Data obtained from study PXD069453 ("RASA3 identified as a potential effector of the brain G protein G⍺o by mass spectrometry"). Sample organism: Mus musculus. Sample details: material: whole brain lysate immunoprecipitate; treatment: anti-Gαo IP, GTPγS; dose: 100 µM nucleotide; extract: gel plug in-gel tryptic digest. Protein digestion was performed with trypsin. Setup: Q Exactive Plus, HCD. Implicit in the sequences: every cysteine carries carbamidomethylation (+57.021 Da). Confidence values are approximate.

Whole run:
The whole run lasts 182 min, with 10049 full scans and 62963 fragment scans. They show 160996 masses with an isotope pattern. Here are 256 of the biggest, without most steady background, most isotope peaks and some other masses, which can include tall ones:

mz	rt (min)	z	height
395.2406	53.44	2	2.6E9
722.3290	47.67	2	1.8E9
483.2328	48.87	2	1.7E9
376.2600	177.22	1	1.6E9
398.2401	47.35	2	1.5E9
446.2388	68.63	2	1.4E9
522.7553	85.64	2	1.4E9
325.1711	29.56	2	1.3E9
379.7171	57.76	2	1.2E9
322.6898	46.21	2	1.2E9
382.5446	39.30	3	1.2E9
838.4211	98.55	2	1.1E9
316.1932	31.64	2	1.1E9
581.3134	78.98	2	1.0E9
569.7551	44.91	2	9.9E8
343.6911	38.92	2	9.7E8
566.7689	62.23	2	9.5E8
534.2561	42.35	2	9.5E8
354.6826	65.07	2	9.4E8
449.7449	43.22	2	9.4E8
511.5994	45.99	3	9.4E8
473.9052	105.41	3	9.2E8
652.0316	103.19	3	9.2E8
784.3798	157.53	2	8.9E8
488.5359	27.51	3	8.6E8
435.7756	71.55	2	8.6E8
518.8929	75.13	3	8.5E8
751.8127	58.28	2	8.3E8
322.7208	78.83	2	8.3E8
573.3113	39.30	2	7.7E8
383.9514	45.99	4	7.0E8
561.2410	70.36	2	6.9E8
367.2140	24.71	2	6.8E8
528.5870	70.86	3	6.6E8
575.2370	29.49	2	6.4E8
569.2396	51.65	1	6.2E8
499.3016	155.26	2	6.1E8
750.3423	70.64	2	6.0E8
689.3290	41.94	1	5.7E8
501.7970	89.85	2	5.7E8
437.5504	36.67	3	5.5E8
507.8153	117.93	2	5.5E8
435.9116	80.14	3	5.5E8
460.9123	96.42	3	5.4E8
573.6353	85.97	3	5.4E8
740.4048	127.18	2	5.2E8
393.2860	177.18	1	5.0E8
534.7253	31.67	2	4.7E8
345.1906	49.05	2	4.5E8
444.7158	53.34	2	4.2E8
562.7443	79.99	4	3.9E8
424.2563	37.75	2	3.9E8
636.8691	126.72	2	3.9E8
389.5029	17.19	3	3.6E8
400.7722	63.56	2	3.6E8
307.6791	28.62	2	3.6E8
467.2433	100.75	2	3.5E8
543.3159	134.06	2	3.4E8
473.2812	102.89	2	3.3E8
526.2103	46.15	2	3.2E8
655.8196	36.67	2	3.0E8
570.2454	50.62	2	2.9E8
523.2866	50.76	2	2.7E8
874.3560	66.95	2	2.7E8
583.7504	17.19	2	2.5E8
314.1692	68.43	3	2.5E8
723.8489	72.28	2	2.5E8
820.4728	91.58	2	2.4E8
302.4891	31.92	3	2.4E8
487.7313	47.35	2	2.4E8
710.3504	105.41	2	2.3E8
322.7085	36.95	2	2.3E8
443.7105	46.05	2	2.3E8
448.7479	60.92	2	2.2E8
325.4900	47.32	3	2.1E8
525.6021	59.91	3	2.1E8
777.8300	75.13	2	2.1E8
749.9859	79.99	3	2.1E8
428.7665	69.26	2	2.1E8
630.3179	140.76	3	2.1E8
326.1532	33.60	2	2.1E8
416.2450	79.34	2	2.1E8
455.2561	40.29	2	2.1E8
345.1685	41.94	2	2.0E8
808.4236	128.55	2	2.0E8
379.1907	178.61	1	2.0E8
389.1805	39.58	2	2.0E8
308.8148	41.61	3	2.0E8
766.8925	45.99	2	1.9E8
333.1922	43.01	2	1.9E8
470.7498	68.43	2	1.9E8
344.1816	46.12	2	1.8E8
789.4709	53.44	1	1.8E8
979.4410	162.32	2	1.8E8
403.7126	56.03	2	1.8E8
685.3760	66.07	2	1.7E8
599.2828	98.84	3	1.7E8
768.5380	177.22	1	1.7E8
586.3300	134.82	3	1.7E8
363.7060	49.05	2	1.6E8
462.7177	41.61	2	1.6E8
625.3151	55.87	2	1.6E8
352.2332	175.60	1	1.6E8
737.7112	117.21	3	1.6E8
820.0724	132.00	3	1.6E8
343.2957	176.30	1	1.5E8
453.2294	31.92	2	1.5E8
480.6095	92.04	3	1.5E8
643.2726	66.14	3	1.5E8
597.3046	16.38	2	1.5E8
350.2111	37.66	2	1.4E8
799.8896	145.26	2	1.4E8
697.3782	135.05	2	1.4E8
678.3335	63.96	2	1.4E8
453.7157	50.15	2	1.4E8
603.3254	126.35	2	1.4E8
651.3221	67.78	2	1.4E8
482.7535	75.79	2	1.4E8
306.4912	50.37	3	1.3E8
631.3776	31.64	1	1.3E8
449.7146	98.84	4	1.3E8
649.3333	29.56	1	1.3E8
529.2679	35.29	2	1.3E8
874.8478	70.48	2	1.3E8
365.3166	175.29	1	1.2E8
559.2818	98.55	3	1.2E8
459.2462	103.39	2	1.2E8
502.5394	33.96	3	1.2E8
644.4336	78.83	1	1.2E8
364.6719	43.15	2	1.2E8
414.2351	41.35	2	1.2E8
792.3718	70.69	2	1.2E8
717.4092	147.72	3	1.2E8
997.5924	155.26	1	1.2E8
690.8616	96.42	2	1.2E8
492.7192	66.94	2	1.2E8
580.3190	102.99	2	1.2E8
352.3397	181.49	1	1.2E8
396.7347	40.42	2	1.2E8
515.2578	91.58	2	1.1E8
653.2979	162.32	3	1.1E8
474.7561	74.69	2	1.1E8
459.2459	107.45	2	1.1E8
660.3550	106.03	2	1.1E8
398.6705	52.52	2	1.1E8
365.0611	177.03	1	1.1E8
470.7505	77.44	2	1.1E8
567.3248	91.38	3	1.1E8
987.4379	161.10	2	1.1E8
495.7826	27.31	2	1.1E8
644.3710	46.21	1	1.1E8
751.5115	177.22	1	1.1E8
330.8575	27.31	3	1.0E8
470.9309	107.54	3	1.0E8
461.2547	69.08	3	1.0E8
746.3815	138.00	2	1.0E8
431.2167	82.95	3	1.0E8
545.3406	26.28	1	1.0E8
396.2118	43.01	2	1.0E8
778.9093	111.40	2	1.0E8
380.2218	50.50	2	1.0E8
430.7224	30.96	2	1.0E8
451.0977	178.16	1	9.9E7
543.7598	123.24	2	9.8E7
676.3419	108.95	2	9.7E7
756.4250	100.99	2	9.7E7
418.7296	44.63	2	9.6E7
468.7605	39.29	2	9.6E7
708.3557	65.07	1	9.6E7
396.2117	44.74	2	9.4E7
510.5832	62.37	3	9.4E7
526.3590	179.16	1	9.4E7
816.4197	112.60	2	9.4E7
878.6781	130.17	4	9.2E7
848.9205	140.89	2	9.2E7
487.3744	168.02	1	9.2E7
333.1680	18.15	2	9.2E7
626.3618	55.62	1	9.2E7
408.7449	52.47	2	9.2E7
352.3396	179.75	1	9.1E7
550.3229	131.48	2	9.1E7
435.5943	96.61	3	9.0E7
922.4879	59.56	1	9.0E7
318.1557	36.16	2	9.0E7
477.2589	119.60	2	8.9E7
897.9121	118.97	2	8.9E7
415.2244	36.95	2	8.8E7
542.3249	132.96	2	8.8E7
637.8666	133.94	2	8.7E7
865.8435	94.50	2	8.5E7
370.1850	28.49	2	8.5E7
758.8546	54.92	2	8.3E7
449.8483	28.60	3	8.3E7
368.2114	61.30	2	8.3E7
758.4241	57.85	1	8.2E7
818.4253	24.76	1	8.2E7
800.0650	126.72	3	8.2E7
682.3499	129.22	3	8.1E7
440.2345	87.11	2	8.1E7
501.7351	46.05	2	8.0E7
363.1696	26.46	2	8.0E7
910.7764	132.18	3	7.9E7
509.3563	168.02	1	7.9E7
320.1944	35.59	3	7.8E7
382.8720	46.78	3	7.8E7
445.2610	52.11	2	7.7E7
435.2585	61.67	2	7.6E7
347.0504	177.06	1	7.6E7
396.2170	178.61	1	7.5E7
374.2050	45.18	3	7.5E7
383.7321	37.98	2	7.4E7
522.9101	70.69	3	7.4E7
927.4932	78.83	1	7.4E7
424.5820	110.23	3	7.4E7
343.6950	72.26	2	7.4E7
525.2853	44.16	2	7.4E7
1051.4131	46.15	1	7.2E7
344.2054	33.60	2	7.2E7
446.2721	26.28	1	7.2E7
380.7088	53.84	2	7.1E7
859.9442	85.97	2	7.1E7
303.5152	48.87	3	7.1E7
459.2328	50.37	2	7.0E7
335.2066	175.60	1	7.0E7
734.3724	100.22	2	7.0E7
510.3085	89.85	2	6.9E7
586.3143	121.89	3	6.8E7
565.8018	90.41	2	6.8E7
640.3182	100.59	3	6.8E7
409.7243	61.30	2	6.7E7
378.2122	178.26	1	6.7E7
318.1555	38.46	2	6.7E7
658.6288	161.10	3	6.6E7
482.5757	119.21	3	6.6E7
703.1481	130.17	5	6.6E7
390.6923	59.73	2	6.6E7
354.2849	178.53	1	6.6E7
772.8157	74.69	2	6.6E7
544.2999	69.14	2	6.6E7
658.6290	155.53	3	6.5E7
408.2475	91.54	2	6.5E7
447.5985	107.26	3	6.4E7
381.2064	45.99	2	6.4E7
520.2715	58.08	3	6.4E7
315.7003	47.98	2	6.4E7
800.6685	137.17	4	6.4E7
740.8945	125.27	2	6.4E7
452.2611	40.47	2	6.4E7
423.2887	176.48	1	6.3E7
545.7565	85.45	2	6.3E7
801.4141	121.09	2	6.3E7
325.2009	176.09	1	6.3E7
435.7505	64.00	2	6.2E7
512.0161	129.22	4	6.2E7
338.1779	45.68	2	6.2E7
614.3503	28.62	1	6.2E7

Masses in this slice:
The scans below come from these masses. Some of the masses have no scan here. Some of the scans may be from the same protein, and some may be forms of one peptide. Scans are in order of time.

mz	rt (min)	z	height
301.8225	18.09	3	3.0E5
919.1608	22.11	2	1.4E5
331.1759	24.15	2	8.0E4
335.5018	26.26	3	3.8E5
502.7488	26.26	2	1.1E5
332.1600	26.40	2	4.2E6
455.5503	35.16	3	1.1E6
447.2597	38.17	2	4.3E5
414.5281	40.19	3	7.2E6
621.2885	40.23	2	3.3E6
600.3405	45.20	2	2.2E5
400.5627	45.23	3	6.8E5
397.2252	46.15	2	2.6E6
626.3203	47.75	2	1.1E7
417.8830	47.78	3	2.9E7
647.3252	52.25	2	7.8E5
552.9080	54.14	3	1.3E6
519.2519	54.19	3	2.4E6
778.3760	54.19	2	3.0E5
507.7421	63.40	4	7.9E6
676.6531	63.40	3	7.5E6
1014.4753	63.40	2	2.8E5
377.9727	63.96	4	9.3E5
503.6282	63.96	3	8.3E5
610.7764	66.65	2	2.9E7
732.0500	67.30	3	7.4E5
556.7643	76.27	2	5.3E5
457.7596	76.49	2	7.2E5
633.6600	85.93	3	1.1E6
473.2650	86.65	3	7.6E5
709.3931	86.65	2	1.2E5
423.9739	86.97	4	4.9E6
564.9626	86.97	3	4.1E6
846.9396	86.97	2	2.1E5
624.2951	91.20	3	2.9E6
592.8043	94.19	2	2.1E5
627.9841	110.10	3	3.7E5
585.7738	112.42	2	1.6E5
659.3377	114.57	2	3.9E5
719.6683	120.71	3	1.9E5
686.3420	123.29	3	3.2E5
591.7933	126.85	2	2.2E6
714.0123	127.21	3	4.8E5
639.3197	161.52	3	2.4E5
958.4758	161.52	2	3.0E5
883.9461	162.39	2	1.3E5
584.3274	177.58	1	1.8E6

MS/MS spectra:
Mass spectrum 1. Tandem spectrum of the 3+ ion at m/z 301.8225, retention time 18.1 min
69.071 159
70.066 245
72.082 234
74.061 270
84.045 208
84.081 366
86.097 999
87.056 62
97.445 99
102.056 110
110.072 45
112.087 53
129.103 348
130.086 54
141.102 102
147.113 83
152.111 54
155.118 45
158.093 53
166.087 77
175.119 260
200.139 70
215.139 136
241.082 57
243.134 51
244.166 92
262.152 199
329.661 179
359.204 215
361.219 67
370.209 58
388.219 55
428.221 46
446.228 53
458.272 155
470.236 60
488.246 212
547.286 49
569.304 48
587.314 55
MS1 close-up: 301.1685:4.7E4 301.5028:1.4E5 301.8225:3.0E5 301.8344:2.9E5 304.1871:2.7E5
Annotation:
  86.097 immonium L/I
  84.081 immonium K-NH3
  129.103 y1-H2O
  74.061 y1++
  84.045 immonium E-H2O
  329.661 y5-H2O++
  102.056 immonium E
  147.113 y1
  200.139 a2
  87.056 a1
  152.111 y2++
  130.086 y1-NH3
  112.087 immonium R-NH3
  547.286 y4
Peptide call: NIEEDRK (low, 45%); else QEISSPSR (very low, 25%)

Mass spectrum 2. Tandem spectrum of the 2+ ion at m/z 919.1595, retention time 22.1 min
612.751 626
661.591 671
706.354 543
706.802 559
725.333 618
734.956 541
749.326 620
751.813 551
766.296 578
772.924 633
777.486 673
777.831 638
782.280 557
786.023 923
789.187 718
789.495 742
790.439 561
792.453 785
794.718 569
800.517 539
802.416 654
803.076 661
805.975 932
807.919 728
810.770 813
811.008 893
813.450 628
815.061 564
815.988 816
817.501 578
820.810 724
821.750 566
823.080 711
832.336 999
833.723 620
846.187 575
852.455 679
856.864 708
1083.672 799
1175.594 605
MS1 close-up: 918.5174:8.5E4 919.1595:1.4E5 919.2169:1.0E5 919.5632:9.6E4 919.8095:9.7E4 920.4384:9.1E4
Annotation: none
Peptide call: none found

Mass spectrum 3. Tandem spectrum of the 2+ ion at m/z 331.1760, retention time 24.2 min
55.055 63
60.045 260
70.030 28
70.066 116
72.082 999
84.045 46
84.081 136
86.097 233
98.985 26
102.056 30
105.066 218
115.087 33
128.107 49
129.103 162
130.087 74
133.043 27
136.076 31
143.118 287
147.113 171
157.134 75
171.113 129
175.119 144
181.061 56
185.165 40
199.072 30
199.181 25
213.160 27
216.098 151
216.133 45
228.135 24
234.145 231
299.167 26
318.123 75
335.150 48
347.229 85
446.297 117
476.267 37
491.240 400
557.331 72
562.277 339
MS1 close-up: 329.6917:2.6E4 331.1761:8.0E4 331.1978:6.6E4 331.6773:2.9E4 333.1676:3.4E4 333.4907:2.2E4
Annotation:
  72.082 immonium V
  491.240 y5
  562.277 y6
  143.118 a2
  175.119 y1
  171.113 b2
  228.135 b3
Peptide call: VAGAMGR (high, 85%); else AVGGAMR (very low, 5%)

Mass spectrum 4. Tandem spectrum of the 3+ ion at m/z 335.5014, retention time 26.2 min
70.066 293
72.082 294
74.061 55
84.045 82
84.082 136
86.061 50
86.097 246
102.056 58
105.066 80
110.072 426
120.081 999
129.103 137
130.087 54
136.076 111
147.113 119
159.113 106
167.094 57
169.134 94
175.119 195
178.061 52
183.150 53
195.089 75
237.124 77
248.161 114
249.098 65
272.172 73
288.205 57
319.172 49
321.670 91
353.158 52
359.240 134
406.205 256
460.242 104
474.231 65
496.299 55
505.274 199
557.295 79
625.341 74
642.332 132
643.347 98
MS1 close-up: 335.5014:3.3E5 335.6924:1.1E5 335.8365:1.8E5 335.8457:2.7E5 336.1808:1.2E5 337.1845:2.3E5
Annotation:
  120.081 immonium F
  110.072 immonium H
  72.082 immonium V
  406.205 y4
  505.274 y5
  175.119 y1
  642.332 y6
  321.670 y6++
  84.045 immonium Q-NH3
  353.158 int(SQH)
  319.172 y3
Peptide call: FSQHVSGSR (very high, 99%)

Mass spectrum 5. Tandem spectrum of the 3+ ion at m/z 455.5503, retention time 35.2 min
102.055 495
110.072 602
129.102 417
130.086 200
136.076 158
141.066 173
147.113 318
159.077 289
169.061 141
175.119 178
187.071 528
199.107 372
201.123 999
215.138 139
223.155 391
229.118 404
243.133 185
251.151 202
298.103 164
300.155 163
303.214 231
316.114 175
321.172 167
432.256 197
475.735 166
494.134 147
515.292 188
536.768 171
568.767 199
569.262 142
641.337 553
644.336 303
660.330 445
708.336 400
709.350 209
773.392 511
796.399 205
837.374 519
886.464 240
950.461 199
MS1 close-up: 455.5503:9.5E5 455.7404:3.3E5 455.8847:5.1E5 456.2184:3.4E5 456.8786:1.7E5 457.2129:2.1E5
Annotation:
  201.123 a2
  837.374 y6
  102.055 immonium E
  129.102 y1-H2O
  229.118 b2
  708.336 y5
  147.113 y1
  644.336 y5-CH4SO
  886.464 y7-CH4SO
  303.214 y2
  130.086 y1-NH3
  950.461 y7
  568.767 y9++
  432.256 y3
  515.292 y4-CH4SO
  316.114 int(EGE)
  536.768 y9-CH4SO++
  475.735 y7++
  298.103 int(EGE-H2O)
  300.155 int(GEL)
Peptide call: VEGELEEM(ox)ERK (very high, 99%)

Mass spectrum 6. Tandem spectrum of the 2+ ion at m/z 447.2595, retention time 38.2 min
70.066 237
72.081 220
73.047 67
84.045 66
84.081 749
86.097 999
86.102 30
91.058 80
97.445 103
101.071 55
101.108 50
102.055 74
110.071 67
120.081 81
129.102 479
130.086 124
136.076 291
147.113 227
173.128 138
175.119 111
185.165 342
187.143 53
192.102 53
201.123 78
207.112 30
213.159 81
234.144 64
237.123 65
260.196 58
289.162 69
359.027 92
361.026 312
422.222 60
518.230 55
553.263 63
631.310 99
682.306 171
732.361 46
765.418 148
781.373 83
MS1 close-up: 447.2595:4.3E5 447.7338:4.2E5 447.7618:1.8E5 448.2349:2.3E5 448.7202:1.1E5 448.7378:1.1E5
Annotation:
  86.097 immonium L/I
  84.081 immonium K-NH3
  129.102 y1-H2O
  147.113 y1
  72.081 immonium V
  765.418 y7
  130.086 y1-NH3
  260.196 y2
  518.230 b5-NH3
  101.108 a1
Peptide call: KSMSTVIK (very low, 35%); else KSMSTVLK (very low, 35%)
Probably mixed in: IVEMSTSK, charge 2, m/z 447.73; its peaks: b2 213.159, y2 234.144, y4 422.222, y5 553.263, y6 682.306, y7 781.373

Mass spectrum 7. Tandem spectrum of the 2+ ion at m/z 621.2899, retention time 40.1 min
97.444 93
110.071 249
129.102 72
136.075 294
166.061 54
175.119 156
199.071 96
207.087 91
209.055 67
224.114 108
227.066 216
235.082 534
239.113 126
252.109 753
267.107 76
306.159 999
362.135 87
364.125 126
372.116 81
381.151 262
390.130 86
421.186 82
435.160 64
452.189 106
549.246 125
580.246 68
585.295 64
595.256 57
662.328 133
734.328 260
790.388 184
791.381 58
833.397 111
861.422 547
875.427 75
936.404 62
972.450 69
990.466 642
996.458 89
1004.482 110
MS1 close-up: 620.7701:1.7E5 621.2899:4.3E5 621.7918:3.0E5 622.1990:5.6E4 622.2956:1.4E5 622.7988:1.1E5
Annotation:
  306.159 y2
  252.109 b2
  990.466 y8
  861.422 y7
  235.082 b2-NH3
  381.151 b3
  110.071 immonium H
  790.388 y6
  175.119 y1
  662.328 y5
  364.125 b3-NH3
  239.113 int(HE-CO)
  549.246 y4
  224.114 a2
  452.189 b4
  421.186 y3
  267.107 int(HE)
  972.450 y8-H2O
  580.246 b5
  435.160 b4-NH3
Peptide call: NHEAQIQDMR (very high, 99%)

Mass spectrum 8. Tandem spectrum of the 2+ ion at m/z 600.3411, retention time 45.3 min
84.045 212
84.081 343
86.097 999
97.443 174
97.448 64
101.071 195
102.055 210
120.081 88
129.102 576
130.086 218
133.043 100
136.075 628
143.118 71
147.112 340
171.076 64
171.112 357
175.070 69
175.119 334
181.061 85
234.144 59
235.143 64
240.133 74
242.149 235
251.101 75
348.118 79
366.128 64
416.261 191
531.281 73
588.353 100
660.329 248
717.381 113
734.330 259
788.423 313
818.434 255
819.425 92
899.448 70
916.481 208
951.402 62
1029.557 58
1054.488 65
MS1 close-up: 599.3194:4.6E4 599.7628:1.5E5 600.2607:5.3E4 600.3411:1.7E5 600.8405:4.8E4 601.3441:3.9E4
Annotation:
  86.097 immonium L/I
  171.112 b2
  84.081 immonium K-NH3
  175.119 y1
  788.423 y6
  660.329 y5
  84.045 immonium E-H2O
  102.055 immonium E
  916.481 y7
  101.071 immonium Q
  416.261 y3
  531.281 y4
  143.118 a2
  899.448 y7-NH3
  1029.557 y8
Peptide call: VAIQKEDLQR (very high, 99%)

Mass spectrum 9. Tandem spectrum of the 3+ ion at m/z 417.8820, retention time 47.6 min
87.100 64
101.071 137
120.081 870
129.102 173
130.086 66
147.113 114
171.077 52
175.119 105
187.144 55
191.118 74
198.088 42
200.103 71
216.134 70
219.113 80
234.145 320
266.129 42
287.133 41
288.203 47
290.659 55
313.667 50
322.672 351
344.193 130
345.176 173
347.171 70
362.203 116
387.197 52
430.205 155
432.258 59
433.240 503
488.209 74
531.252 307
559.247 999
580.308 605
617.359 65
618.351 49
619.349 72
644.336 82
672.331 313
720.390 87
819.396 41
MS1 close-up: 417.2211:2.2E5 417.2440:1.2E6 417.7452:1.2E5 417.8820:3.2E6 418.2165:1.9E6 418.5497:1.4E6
Annotation:
  559.247 b5
  120.081 immonium F
  580.308 y5
  433.240 y4
  234.145 y2
  672.331 b6
  531.252 a5
  345.176 y3-NH3
  129.102 y1-H2O
  430.205 b4
  101.071 immonium Q
  344.193 y3-H2O
  362.203 y3
  147.113 y1
  644.336 a6
  219.113 int(FA)
  191.118 int(FA-CO)
  488.209 int(SRDE)
  200.103 int(AQ)
  216.134 y2-H2O
  347.171 int(FAQ)
  130.086 y1-NH3
  290.659 y5++
  819.396 b7
  287.133 int(AQS)
Peptide call: ASRDEIFAQSK (very high, 99%)

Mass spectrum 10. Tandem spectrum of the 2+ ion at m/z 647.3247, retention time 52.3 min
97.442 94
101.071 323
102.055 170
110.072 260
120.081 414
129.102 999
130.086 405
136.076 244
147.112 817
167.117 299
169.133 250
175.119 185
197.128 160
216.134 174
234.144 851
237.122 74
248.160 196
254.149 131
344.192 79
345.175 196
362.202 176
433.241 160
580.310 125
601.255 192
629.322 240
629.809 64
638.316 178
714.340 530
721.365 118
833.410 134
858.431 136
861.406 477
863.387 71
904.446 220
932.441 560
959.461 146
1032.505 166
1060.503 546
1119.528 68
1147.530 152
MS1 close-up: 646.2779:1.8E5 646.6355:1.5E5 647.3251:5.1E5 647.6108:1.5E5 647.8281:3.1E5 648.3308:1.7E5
Compared with scan 9, the neutral mass is about 42.01 Da heavier. Recurring here: scan 9's y1, y2, y3, y4 and y5. Shifted by that mass: that scan's b5 to 601.255, b6 to 714.340, b7 to 861.406.
Annotation:
  129.102 y1-H2O
  234.144 y2
  147.112 y1
  932.441 b8
  1060.503 b9
  714.340 b6
  861.406 b7
  120.081 immonium F
  130.086 y1-NH3
  101.071 immonium Q
  904.446 a8
  345.175 y3-NH3
  601.255 b5
  638.316 p-H2O++
  362.202 y3
  216.134 y2-H2O
  102.055 immonium E
  1032.505 a9
  433.241 y4
  1147.530 b10
  833.410 a7
  580.310 y5
  344.192 y3-H2O
Peptide call: (ac)-ASRDEIFAQSK (moderate, 75%)

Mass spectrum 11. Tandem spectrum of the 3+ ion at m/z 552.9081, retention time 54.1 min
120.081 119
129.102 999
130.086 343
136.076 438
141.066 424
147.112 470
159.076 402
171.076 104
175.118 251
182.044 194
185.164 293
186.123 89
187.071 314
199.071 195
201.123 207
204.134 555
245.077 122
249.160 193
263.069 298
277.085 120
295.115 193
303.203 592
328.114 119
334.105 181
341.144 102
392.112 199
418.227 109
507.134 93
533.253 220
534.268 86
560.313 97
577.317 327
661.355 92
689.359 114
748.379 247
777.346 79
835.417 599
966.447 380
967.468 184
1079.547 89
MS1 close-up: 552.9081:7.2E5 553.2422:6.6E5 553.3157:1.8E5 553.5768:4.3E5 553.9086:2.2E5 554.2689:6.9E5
Annotation:
  129.102 y1-H2O
  835.417 y8
  303.203 y3
  204.134 y2
  147.112 y1
  159.076 a2
  966.447 y9
  130.086 y1-NH3
  187.071 b2
  263.069 int(DM(ox))
  748.379 y7
  533.253 y5
  392.112 int(DM(ox)E)
  334.105 b3
  245.077 int(ED)
  277.085 int(M(ox)E)
  418.227 y4
  507.134 int(DM(ox)ED)
  661.355 y6
  1079.547 y10
  186.123 y2-H2O
Peptide call: ADM(ox)EDLMSSKDDVGK (very high, 99%)

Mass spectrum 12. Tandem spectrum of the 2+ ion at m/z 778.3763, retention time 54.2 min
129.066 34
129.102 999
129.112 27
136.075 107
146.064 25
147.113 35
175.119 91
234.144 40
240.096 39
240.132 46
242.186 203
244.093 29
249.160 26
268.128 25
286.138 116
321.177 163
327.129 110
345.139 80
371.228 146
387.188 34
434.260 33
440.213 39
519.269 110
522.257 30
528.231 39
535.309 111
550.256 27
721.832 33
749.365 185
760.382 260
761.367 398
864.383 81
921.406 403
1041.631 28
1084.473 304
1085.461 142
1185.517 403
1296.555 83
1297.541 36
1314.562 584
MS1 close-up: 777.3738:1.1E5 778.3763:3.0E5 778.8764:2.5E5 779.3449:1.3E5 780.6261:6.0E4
Annotation:
  1314.562 y11
  1185.517 y10
  921.406 y8
  1084.473 y9
  242.186 b2
  749.365 y6
  371.228 b3
  519.269 y4
  136.075 immonium Y
  175.119 y1
  1296.555 y11-H2O
  864.383 y7
  1297.541 y11-NH3
  721.832 y12++
  522.257 int(KETY)
  129.112 immonium R
Peptide call: IKETYGDTEAICR (very high, 99%)

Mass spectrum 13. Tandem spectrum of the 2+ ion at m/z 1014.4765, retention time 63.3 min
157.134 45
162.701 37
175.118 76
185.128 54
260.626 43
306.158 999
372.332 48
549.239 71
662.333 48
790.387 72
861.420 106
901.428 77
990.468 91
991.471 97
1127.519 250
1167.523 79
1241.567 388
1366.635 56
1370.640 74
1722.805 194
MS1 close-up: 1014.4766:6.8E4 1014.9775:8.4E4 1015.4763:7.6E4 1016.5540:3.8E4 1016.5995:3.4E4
Relative to scan 7, the neutral mass is about 786.37 Da heavier. Recurring here: that scan's y1, y2, y4, y5, y6, y7 and y8. Moved by the same mass: scan 7's b3 to 1167.523 (b10 here), b5 to 1366.635 (b12 here).
Annotation:
  306.158 y2
  1241.567 y10
  1127.519 y9
  1722.805 b15
  861.420 y7
  991.471 y8 iso1
  990.468 y8
  1167.523 b10
  901.428 b8
  175.118 y1
  790.387 y6
  549.239 y4
  1366.635 b12
  185.128 b2
  662.333 y5
  157.134 a2
Peptide call: ALEDETKNHEAQIQDMR (very high, 99%)

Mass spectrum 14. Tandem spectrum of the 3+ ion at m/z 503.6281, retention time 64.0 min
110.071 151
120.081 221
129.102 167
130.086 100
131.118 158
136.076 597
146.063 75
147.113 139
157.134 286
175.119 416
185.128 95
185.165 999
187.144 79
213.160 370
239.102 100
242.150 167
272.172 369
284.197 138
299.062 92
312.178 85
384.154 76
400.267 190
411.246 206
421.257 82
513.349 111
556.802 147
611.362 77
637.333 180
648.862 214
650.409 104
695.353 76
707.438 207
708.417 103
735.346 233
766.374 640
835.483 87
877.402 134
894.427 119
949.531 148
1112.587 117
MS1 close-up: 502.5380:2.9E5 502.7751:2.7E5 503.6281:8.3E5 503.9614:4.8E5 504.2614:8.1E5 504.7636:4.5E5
Annotation:
  185.165 a2
  136.076 immonium Y
  175.119 y1
  213.160 b2
  272.172 y2
  157.134 int(AL-CO)
  648.862 y11++
  707.438 y6
  400.267 y3
  110.071 immonium H
  949.531 y8
  556.802 y9++
  284.197 b3
  1112.587 y9
  513.349 y4
  650.409 y5
  185.128 int(AL)
  835.483 y7
Peptide call: LVALYNQGHIKPR (very high, 99%)
Probably mixed in: IQESEVFR, charge 2, m/z 504.26; its peaks: b2 242.150, y3 421.257, y5 637.333, y6 766.374, y7 894.427

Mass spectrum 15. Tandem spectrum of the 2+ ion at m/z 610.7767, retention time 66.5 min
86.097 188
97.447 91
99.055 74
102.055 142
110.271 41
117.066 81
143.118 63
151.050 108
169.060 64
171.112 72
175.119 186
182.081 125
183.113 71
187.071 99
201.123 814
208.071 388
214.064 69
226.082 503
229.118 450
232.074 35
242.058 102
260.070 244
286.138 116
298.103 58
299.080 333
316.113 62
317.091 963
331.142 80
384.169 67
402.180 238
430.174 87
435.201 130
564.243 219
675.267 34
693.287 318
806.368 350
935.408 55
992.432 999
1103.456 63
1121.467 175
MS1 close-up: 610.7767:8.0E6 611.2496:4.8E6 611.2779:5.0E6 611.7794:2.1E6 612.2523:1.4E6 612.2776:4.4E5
Compared with scan 5, this peptide measures about 144.09 Da lighter. Recurring here: scan 5's b2. Shifted by that mass: that scan's y5 to 564.243 (y4 here), y6 to 693.287 (y5 here), y7 to 806.368 (y6 here).
Annotation:
  992.432 y8
  201.123 a2
  229.118 b2
  806.368 y6
  693.287 y5
  564.243 y4
  86.097 immonium L/I
  175.119 y1
  1121.467 y9
  102.055 immonium E
  435.201 y3
  286.138 b3
  187.071 int(EG)
  169.060 int(EG-H2O)
  1103.456 y9-H2O
  316.113 int(EGE)
  298.103 int(EGE-H2O)
  935.408 y7
  675.267 y5-H2O
Peptide call: VEGELEEMER (very high, 99%)

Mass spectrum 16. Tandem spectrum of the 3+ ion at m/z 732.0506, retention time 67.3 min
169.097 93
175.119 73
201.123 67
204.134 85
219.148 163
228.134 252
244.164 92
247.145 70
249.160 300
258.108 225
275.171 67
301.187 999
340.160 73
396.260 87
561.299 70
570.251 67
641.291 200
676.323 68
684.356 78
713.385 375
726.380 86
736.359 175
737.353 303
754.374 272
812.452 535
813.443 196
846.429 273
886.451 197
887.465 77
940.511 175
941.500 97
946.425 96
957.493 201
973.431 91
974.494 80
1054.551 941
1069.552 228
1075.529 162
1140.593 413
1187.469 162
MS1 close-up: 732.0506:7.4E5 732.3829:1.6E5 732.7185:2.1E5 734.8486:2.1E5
Annotation:
  301.187 y3
  1054.551 y11
  812.452 b8
  1140.593 b11
  713.385 b7
  249.160 b5++
  228.134 int(VQ)
  1069.552 b10
  258.108 int(QE)
  957.493 y10
  940.511 b9
  169.097 int(PA)
  396.260 b4
  726.380 p-NH3+++
  204.134 y2
  340.160 int(PAGN)
  201.123 int(VT)
  570.251 int(PAGNTE)
Peptide call: KPAVTSEVQEAPAGNTEALPGK (very high, 99%)

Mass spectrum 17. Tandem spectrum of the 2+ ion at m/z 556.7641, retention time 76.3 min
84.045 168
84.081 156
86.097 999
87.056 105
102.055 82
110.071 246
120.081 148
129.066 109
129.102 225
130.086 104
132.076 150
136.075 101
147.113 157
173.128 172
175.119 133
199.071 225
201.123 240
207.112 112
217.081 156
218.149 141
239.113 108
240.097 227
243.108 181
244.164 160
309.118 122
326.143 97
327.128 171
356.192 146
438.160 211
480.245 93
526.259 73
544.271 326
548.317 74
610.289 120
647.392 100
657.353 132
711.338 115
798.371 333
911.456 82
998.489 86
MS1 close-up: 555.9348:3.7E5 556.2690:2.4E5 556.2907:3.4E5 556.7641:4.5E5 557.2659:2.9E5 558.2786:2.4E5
Annotation:
  86.097 immonium L/I
  544.271 y5
  110.071 immonium H
  201.123 y2-H2O
  240.097 b2
  199.071 int(SE-H2O)
  438.160 b4-H2O
  327.128 b3
  84.045 a1
  217.081 int(SE)
  356.192 y3
  657.353 y6
  309.118 b3-H2O
  239.113 int(TH)
  326.143 int(STH)
  102.055 immonium E
  526.259 y5-H2O
Peptide call: (pyro)-QQSEISTHSI (very high, 99%)
Probably mixed in: ISISTSGGSFR, charge 2, m/z 556.29; its peaks: y1 175.119, y6 610.289, y7 711.338, y8 798.371, y9 911.456, y10 998.489

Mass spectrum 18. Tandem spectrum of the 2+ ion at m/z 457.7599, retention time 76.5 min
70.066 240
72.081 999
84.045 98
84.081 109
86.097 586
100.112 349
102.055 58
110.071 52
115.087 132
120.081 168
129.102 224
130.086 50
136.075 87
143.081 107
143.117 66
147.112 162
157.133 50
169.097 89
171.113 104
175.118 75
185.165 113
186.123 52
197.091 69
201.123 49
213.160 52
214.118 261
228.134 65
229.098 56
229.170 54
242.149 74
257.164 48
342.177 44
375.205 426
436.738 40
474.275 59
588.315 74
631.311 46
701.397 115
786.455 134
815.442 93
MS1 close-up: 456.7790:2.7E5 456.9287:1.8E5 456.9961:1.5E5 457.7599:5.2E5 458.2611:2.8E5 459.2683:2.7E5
Annotation:
  72.081 immonium V
  86.097 immonium L/I
  375.205 y3
  214.118 b2
  70.066 immonium P
  129.102 y1-H2O
  147.112 y1
  701.397 y6
  84.081 immonium K-NH3
  815.442 y7
  588.315 y5
  197.091 b2-NH3
  228.134 int(NI)
  474.275 y4
  229.098 int(PM)
  186.123 a2
  130.086 y1-NH3
  342.177 int(NIN)
Peptide call: VNINVPMK (very high, 99%)

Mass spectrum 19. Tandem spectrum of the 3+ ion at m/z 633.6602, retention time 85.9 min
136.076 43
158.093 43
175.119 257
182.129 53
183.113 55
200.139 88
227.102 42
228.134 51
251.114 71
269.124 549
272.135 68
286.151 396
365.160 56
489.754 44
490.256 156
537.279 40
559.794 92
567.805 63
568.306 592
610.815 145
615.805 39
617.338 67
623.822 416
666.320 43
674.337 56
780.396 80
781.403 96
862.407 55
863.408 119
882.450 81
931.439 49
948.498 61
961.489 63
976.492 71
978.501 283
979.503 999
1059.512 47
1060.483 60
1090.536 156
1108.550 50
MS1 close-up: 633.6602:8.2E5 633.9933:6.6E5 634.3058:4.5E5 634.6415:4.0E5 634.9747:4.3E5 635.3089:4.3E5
Annotation:
  175.119 y1
  781.403 b15++
  200.139 a2
  1060.483 y8
  674.337 y5
  228.134 b2
  931.439 y7
  136.076 immonium Y
  666.320 y11++
  158.093 y1-NH3
  537.279 y4
Peptide call: QVIAGVGTLEQEHAQYR (high, 90%)

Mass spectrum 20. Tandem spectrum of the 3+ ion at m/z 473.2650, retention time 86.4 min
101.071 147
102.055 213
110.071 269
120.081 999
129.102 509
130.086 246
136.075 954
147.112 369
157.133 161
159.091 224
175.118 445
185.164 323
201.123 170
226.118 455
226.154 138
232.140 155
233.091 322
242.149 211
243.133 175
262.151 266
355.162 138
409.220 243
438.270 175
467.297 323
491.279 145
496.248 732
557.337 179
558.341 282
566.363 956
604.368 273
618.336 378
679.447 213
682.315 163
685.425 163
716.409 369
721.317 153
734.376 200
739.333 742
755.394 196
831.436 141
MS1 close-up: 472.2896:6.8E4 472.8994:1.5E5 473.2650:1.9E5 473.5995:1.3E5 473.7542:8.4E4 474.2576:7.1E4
Annotation:
  120.081 immonium F
  566.363 b5
  739.333 y7
  496.248 y4
  226.118 int(PQ)
  175.118 y1
  467.297 b4
  262.151 y2
  409.220 y3
  679.447 b6
  102.055 immonium E
  242.149 int(QL)
  438.270 int(PQLV)
  682.315 y6
  721.317 y7-H2O
  101.071 immonium Q
  226.154 b2
Peptide call: KPQLVIGGESFSR (very high, 99%)

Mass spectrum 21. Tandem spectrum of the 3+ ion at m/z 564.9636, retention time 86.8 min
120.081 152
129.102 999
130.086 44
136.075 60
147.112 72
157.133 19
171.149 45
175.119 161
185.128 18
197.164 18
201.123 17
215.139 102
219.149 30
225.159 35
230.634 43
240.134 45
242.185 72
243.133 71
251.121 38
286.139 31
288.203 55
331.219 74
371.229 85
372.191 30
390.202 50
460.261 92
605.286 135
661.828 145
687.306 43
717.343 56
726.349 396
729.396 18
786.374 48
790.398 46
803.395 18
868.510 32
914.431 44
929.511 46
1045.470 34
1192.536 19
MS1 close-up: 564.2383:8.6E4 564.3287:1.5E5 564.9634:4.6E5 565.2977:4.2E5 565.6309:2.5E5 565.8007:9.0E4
Annotation:
  726.349 y11++
  175.119 y1
  120.081 immonium F
  661.828 y10++
  605.286 y9++
  215.139 int(EI-CO)
  460.261 y3
  371.229 b3
  331.219 y2
  242.185 b2
  243.133 int(EI)
  717.343 y11-H2O++
  390.202 int(EIF)
  786.374 y6-NH3
  790.398 y12++
  914.431 y7-NH3
  687.306 y5-NH3
  230.634 y3++
  225.159 b2-NH3
  1045.470 y8-NH3
  372.191 int(EIF-H2O)
  1192.536 y9-NH3
  803.395 y6
Peptide call: LKEIFMQVEDERR (very high, 99%)

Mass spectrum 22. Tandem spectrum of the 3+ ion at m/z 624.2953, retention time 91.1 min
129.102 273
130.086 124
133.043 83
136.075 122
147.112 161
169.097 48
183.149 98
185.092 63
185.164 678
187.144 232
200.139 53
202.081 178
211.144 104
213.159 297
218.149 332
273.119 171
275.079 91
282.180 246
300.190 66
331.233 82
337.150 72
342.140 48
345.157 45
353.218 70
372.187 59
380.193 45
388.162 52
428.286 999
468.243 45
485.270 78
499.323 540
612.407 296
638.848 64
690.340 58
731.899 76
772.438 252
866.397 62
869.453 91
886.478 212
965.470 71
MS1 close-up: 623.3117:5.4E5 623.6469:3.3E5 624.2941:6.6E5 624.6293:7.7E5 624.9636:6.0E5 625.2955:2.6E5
Annotation:
  129.102 y1-H2O
  147.112 y1
  130.086 y1-NH3
  136.075 immonium Y
  185.092 b2
  690.340 y6
Peptide call: SPELQEEFGYNAETQK isolated at M+1 (low, 60%); else LPEEPSSEDEQQPEKK isolated at M+1 (very low, 10%)

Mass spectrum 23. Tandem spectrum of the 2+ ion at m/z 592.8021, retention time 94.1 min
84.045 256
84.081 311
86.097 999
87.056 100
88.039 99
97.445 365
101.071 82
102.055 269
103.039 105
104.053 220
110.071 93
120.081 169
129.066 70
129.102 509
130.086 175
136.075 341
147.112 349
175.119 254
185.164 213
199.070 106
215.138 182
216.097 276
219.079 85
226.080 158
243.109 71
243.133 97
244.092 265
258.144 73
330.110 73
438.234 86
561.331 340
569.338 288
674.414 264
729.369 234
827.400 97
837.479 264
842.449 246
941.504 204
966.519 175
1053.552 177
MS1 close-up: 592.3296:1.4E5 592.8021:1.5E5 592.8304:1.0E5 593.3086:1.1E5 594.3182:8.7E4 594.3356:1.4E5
Annotation:
  86.097 immonium L/I
  136.075 immonium Y
  561.331 y5
  102.055 immonium E
  674.414 y6
  837.479 y7
  84.045 immonium E-H2O
  175.119 y1
  104.053 immonium M
  1053.552 y9
  966.519 y8
  219.079 b2
  330.110 b3-H2O
Peptide call: MSEYITTALR (very high, 99%)

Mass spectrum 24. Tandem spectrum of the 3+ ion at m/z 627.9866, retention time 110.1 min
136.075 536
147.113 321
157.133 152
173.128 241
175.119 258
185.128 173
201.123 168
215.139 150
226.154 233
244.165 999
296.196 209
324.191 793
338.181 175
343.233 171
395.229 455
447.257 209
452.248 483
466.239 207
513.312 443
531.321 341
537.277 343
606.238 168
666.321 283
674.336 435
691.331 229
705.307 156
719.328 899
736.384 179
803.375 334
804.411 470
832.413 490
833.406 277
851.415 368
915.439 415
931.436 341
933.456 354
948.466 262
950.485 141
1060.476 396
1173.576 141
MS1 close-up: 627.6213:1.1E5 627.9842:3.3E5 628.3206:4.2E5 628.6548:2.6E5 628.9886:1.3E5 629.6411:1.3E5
Against scan 19, this peptide measures about 17.02 Da lighter. The peaks in common include that scan's y1, y4, y5, y7, y8 and y11++.
Annotation:
  324.191 b3
  136.075 immonium Y
  452.248 b5
  395.229 b4
  674.336 y5
  1060.476 y8
  537.277 y4
  931.436 y7
  803.375 y6
  666.321 y11++
  175.119 y1
  296.196 a3
  466.239 y3
  338.181 y2
  185.128 int(IA)
  157.133 int(IA-CO)
  215.139 int(TL)
  1173.576 y9
Peptide call: (pyro)-QVIAGVGTLEQEHAQYR (very high, 99%)

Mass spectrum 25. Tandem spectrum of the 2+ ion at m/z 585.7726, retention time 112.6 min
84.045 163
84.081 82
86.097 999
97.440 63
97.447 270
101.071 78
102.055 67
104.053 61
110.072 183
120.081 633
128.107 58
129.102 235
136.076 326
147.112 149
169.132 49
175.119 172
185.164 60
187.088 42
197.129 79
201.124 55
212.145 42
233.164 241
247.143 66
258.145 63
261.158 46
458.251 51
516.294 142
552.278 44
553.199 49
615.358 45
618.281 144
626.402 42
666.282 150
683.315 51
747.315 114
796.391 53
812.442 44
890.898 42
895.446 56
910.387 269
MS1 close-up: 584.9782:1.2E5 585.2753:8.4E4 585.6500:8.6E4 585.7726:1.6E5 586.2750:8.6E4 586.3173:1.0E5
Annotation:
  86.097 immonium L/I
  120.081 immonium F
  136.076 immonium Y
  910.387 y6
  233.164 a2
  175.119 y1
  84.045 immonium E-H2O
  618.281 y4
  102.055 immonium E
  458.251 y3
  261.158 b2
Peptide call: FLYECPWR (high, 85%)

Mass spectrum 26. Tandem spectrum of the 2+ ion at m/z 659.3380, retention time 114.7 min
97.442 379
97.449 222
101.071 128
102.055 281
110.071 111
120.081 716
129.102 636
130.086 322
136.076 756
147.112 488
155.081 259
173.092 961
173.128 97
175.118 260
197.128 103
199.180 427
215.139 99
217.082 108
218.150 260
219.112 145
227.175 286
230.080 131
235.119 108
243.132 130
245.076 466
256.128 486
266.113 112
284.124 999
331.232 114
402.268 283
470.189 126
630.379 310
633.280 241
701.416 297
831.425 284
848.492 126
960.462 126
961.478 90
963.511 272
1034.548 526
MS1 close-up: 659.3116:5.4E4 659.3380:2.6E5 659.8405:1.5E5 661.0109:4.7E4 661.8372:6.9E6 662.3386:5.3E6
Annotation:
  284.124 b2
  120.081 immonium F
  129.102 y1-H2O
  1034.548 y10
  147.112 y1
  256.128 a2
  130.086 y1-NH3
  630.379 y6
  701.416 y7
  402.268 y4
  102.055 immonium E
  963.511 y9
  218.150 y2
  219.112 int(FA)
  101.071 immonium Q
  470.189 b4
  848.492 y8
  331.232 y3
  266.113 b2-H2O
Peptide call: (+26)-EQADFAVEALAK (high, 90%)

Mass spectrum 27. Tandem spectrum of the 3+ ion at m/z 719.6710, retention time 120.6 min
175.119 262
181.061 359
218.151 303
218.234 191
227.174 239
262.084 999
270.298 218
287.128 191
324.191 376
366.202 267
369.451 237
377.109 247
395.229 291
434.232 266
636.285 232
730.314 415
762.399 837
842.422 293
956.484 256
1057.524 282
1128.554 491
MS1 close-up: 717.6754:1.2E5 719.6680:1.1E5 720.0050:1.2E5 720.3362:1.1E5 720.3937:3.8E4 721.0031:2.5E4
Annotation:
  262.084 b2
  1128.554 y10
  730.314 y6
  842.422 y15++
  1057.524 y9
  175.119 y1
  956.484 y8
  377.109 b3
  227.174 int(LL)
Peptide call: NM(ox)DPLNDNVATLLHQ(deam)SSDR (high, 85%)

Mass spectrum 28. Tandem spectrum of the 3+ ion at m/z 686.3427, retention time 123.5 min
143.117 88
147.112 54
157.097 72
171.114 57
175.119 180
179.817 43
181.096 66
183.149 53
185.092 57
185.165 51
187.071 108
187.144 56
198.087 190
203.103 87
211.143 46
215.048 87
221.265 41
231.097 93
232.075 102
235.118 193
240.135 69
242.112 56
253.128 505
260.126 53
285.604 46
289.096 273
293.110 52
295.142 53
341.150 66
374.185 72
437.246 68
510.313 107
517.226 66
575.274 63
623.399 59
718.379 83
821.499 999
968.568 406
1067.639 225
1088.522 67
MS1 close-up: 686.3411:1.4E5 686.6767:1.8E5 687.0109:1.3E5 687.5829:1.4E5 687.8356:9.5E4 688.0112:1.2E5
Annotation:
  821.499 y7
  968.568 y8
  289.096 b3
  1067.639 y9
  175.119 y1
  187.071 int(GE)
  510.313 y4
  232.075 b2
  231.097 int(TE)
  143.117 int(GL-CO)
  203.103 int(TE-CO)
  623.399 y5
  171.114 int(GL)
Peptide call: ACGLGEGDTEVFPTLHVVR (high, 90%)

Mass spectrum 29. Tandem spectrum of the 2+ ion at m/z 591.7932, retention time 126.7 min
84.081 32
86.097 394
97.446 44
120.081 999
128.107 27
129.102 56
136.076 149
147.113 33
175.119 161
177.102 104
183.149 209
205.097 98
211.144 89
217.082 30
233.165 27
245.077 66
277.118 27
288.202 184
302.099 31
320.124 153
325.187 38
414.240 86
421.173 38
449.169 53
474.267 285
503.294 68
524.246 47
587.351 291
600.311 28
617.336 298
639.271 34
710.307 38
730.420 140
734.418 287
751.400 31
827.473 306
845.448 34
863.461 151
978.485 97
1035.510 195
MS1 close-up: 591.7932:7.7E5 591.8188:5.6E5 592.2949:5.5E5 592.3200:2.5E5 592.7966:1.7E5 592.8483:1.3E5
Annotation:
  120.081 immonium F
  86.097 immonium L/I
  587.351 y5
  734.418 y6
  474.267 y4
  1035.510 y9
  288.202 y2
  175.119 y1
  320.124 b3
  863.461 y7
  177.102 a2
  205.097 b2
  978.485 y8
  245.077 int(DE)
  449.169 b4
  421.173 a4
  845.448 y7-H2O
  302.099 int(GDE)
  217.082 int(DE-CO)
  277.118 int(EF)
Peptide call: FGDEFLGELR (very high, 99%)

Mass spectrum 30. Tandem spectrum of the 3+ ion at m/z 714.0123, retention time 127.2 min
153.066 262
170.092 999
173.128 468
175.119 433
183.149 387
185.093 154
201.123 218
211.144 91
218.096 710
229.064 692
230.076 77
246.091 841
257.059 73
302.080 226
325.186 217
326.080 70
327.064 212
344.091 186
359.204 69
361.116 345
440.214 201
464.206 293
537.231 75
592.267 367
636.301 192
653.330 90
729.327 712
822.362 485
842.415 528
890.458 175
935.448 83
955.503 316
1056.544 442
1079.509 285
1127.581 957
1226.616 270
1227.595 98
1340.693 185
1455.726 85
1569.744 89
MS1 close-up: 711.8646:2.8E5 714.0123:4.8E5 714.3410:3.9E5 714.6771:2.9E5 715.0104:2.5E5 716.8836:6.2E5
Annotation:
  1127.581 y10
  246.091 b2
  729.327 y6
  218.096 a2
  229.064 b2-NH3
  842.415 y7
  1056.544 y9
  175.119 y1
  183.149 int(PL-CO)
  592.267 y5
  361.116 b3
  955.503 y8
  464.206 y4
  325.186 int(PLN)
  440.214 int(DPLN)
  344.091 b3-NH3
  1340.693 y12
  890.458 y16++
  211.144 int(PL)
  653.330 int(PLNDNV)
  1569.744 y14
  1455.726 y13
  230.076 int(ND)
Peptide call: NMDPLNDNVATLLHQSSDR (high, 90%)

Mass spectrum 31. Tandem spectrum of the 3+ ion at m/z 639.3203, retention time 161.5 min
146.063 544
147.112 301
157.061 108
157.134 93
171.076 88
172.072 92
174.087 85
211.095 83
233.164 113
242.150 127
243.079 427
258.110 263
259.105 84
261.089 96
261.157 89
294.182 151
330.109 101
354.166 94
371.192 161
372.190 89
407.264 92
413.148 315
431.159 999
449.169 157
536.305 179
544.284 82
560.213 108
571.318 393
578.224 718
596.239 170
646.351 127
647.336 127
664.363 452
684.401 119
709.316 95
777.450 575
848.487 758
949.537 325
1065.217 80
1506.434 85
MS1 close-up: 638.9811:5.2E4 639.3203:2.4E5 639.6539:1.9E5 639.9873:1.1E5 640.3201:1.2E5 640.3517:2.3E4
Annotation:
  431.159 b4-H2O
  848.487 y7
  578.224 b5-H2O
  777.450 y6
  146.063 a1
  664.363 y5
  243.079 b2-H2O
  949.537 y8
  147.112 y1
  258.110 int(QE)
  536.305 y4
  596.239 b5
  371.192 int(IQE)
  449.169 b4
  294.182 y2
  242.150 int(IQ)
  646.351 y5-H2O
  647.336 y5-NH3
  233.164 int(FI-CO)
  330.109 b3-H2O
  261.089 b2
  709.316 b6
  172.072 int(GN)
  407.264 y3
  261.157 int(FI)
  372.190 int(IGNS)
  259.105 int(GNS)
Peptide call: (+26)-M(ox)SSTFIGNSTAIQELFK (high, 90%)

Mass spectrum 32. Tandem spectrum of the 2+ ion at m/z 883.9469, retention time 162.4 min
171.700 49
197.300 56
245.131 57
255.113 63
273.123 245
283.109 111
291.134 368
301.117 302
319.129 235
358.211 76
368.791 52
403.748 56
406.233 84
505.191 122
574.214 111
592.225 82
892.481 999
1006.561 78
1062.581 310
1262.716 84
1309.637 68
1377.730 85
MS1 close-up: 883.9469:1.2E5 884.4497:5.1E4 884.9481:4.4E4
Annotation:
  892.481 y8
  291.134 a2
  1062.581 y10
  301.117 b2-H2O
  319.129 b2
  505.191 b4
  574.214 b5-H2O
  1377.730 y13
  1262.716 y12
  406.233 y4
  592.225 b5
  358.211 int(IPF)
  245.131 int(PF)
Peptide call: (ac)-EFADSLGIPFLETSAK (low, 40%)

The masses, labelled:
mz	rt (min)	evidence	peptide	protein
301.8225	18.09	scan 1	NIEEDRK (only a guess)	Cul1, if the peptide is right
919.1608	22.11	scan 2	not assigned	-
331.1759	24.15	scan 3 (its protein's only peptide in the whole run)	VAGAMGR	Sun1 (rests on one peptide)
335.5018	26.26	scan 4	FSQHVSGSR	Madd
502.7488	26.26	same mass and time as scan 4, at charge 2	FSQHVSGSR	Madd
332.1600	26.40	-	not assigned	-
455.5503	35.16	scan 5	VEGELEEM(ox)ERK	Myh10
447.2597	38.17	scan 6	KSMSTVIK (only a guess)	Atp2b2 (or a close relative), if the peptide is right
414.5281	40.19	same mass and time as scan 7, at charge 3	NHEAQIQDMR	Myh10
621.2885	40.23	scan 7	NHEAQIQDMR	Myh10
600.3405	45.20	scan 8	VAIQKEDLQR	Rasa3
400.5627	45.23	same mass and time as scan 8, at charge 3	VAIQKEDLQR	Rasa3
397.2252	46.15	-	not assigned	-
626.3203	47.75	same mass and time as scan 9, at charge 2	ASRDEIFAQSK	Myh10
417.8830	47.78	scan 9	ASRDEIFAQSK	Myh10
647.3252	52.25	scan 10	(ac)-ASRDEIFAQSK (uncertain)	Myh10, if the peptide is right
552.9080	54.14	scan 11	ADM(ox)EDLMSSKDDVGK	Myh10
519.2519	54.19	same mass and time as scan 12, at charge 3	IKETYGDTEAICR	Atp2b2
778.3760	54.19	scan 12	IKETYGDTEAICR	Atp2b2
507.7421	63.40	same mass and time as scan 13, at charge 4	ALEDETKNHEAQIQDMR	Myh10
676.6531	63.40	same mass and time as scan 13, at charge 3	ALEDETKNHEAQIQDMR	Myh10
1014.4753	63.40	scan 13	ALEDETKNHEAQIQDMR	Myh10
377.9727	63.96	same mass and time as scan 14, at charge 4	LVALYNQGHIKPR	Vat1
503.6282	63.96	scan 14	LVALYNQGHIKPR	Vat1
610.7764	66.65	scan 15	VEGELEEMER	Myh10
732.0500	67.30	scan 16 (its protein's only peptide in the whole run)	KPAVTSEVQEAPAGNTEALPGK	Gpr151 (rests on one peptide)
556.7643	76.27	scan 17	(pyro)-QQSEISTHSI	Rasa3
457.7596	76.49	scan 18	VNINVPMK	Cul1
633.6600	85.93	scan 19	QVIAGVGTLEQEHAQYR	Rasa3
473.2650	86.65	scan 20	KPQLVIGGESFSR	Abhd3
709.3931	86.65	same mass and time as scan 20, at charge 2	KPQLVIGGESFSR	Abhd3
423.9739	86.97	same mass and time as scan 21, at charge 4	LKEIFMQVEDERR	Myh10
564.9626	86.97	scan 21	LKEIFMQVEDERR	Myh10
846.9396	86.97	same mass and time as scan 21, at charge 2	LKEIFMQVEDERR	Myh10
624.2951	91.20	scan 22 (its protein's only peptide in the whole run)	SPELQEEFGYNAETQK isolated at M+1 (uncertain)	Arfip2, if the peptide is right (rests on one peptide)
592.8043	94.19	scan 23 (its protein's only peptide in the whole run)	MSEYITTALR	Rundc3a (rests on one peptide)
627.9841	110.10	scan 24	(pyro)-QVIAGVGTLEQEHAQYR	Rasa3
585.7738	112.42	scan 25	FLYECPWR	Pc
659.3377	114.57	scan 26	(+26)-EQADFAVEALAK	Myh10
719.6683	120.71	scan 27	NM(ox)DPLNDNVATLLHQ(deam)SSDR	Myh10
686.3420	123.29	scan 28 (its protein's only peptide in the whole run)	ACGLGEGDTEVFPTLHVVR	Gba2 (rests on one peptide)
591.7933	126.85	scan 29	FGDEFLGELR	Rasa3
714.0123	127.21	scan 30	NMDPLNDNVATLLHQSSDR	Myh10
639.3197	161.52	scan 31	(+26)-M(ox)SSTFIGNSTAIQELFK	Tubb3
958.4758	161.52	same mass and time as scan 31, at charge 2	(+26)-M(ox)SSTFIGNSTAIQELFK	Tubb3
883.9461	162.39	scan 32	(ac)-EFADSLGIPFLETSAK (only a guess)	Rab1a, if the peptide is right
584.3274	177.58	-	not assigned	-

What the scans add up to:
- Scans 5, 7, 9, 11, 13, 15, 21, 26, 27 and 30: 9 peptides of Myosin-10 (Myh10, Q61879). These scans cover residues 415-426, 595-613, 871-881, 1182-1198, 1511-1525, 1666-1676 and 1851-1863 of its 1976 residues. Scan 10 may belong here too.
- Scans 8, 17, 19, 24 and 29: 4 peptides of Ras GTPase-activating protein 3 (Rasa3, Q60790). These scans cover residues 95-104, 238-247, 782-798 and 825-834 of its 834 residues.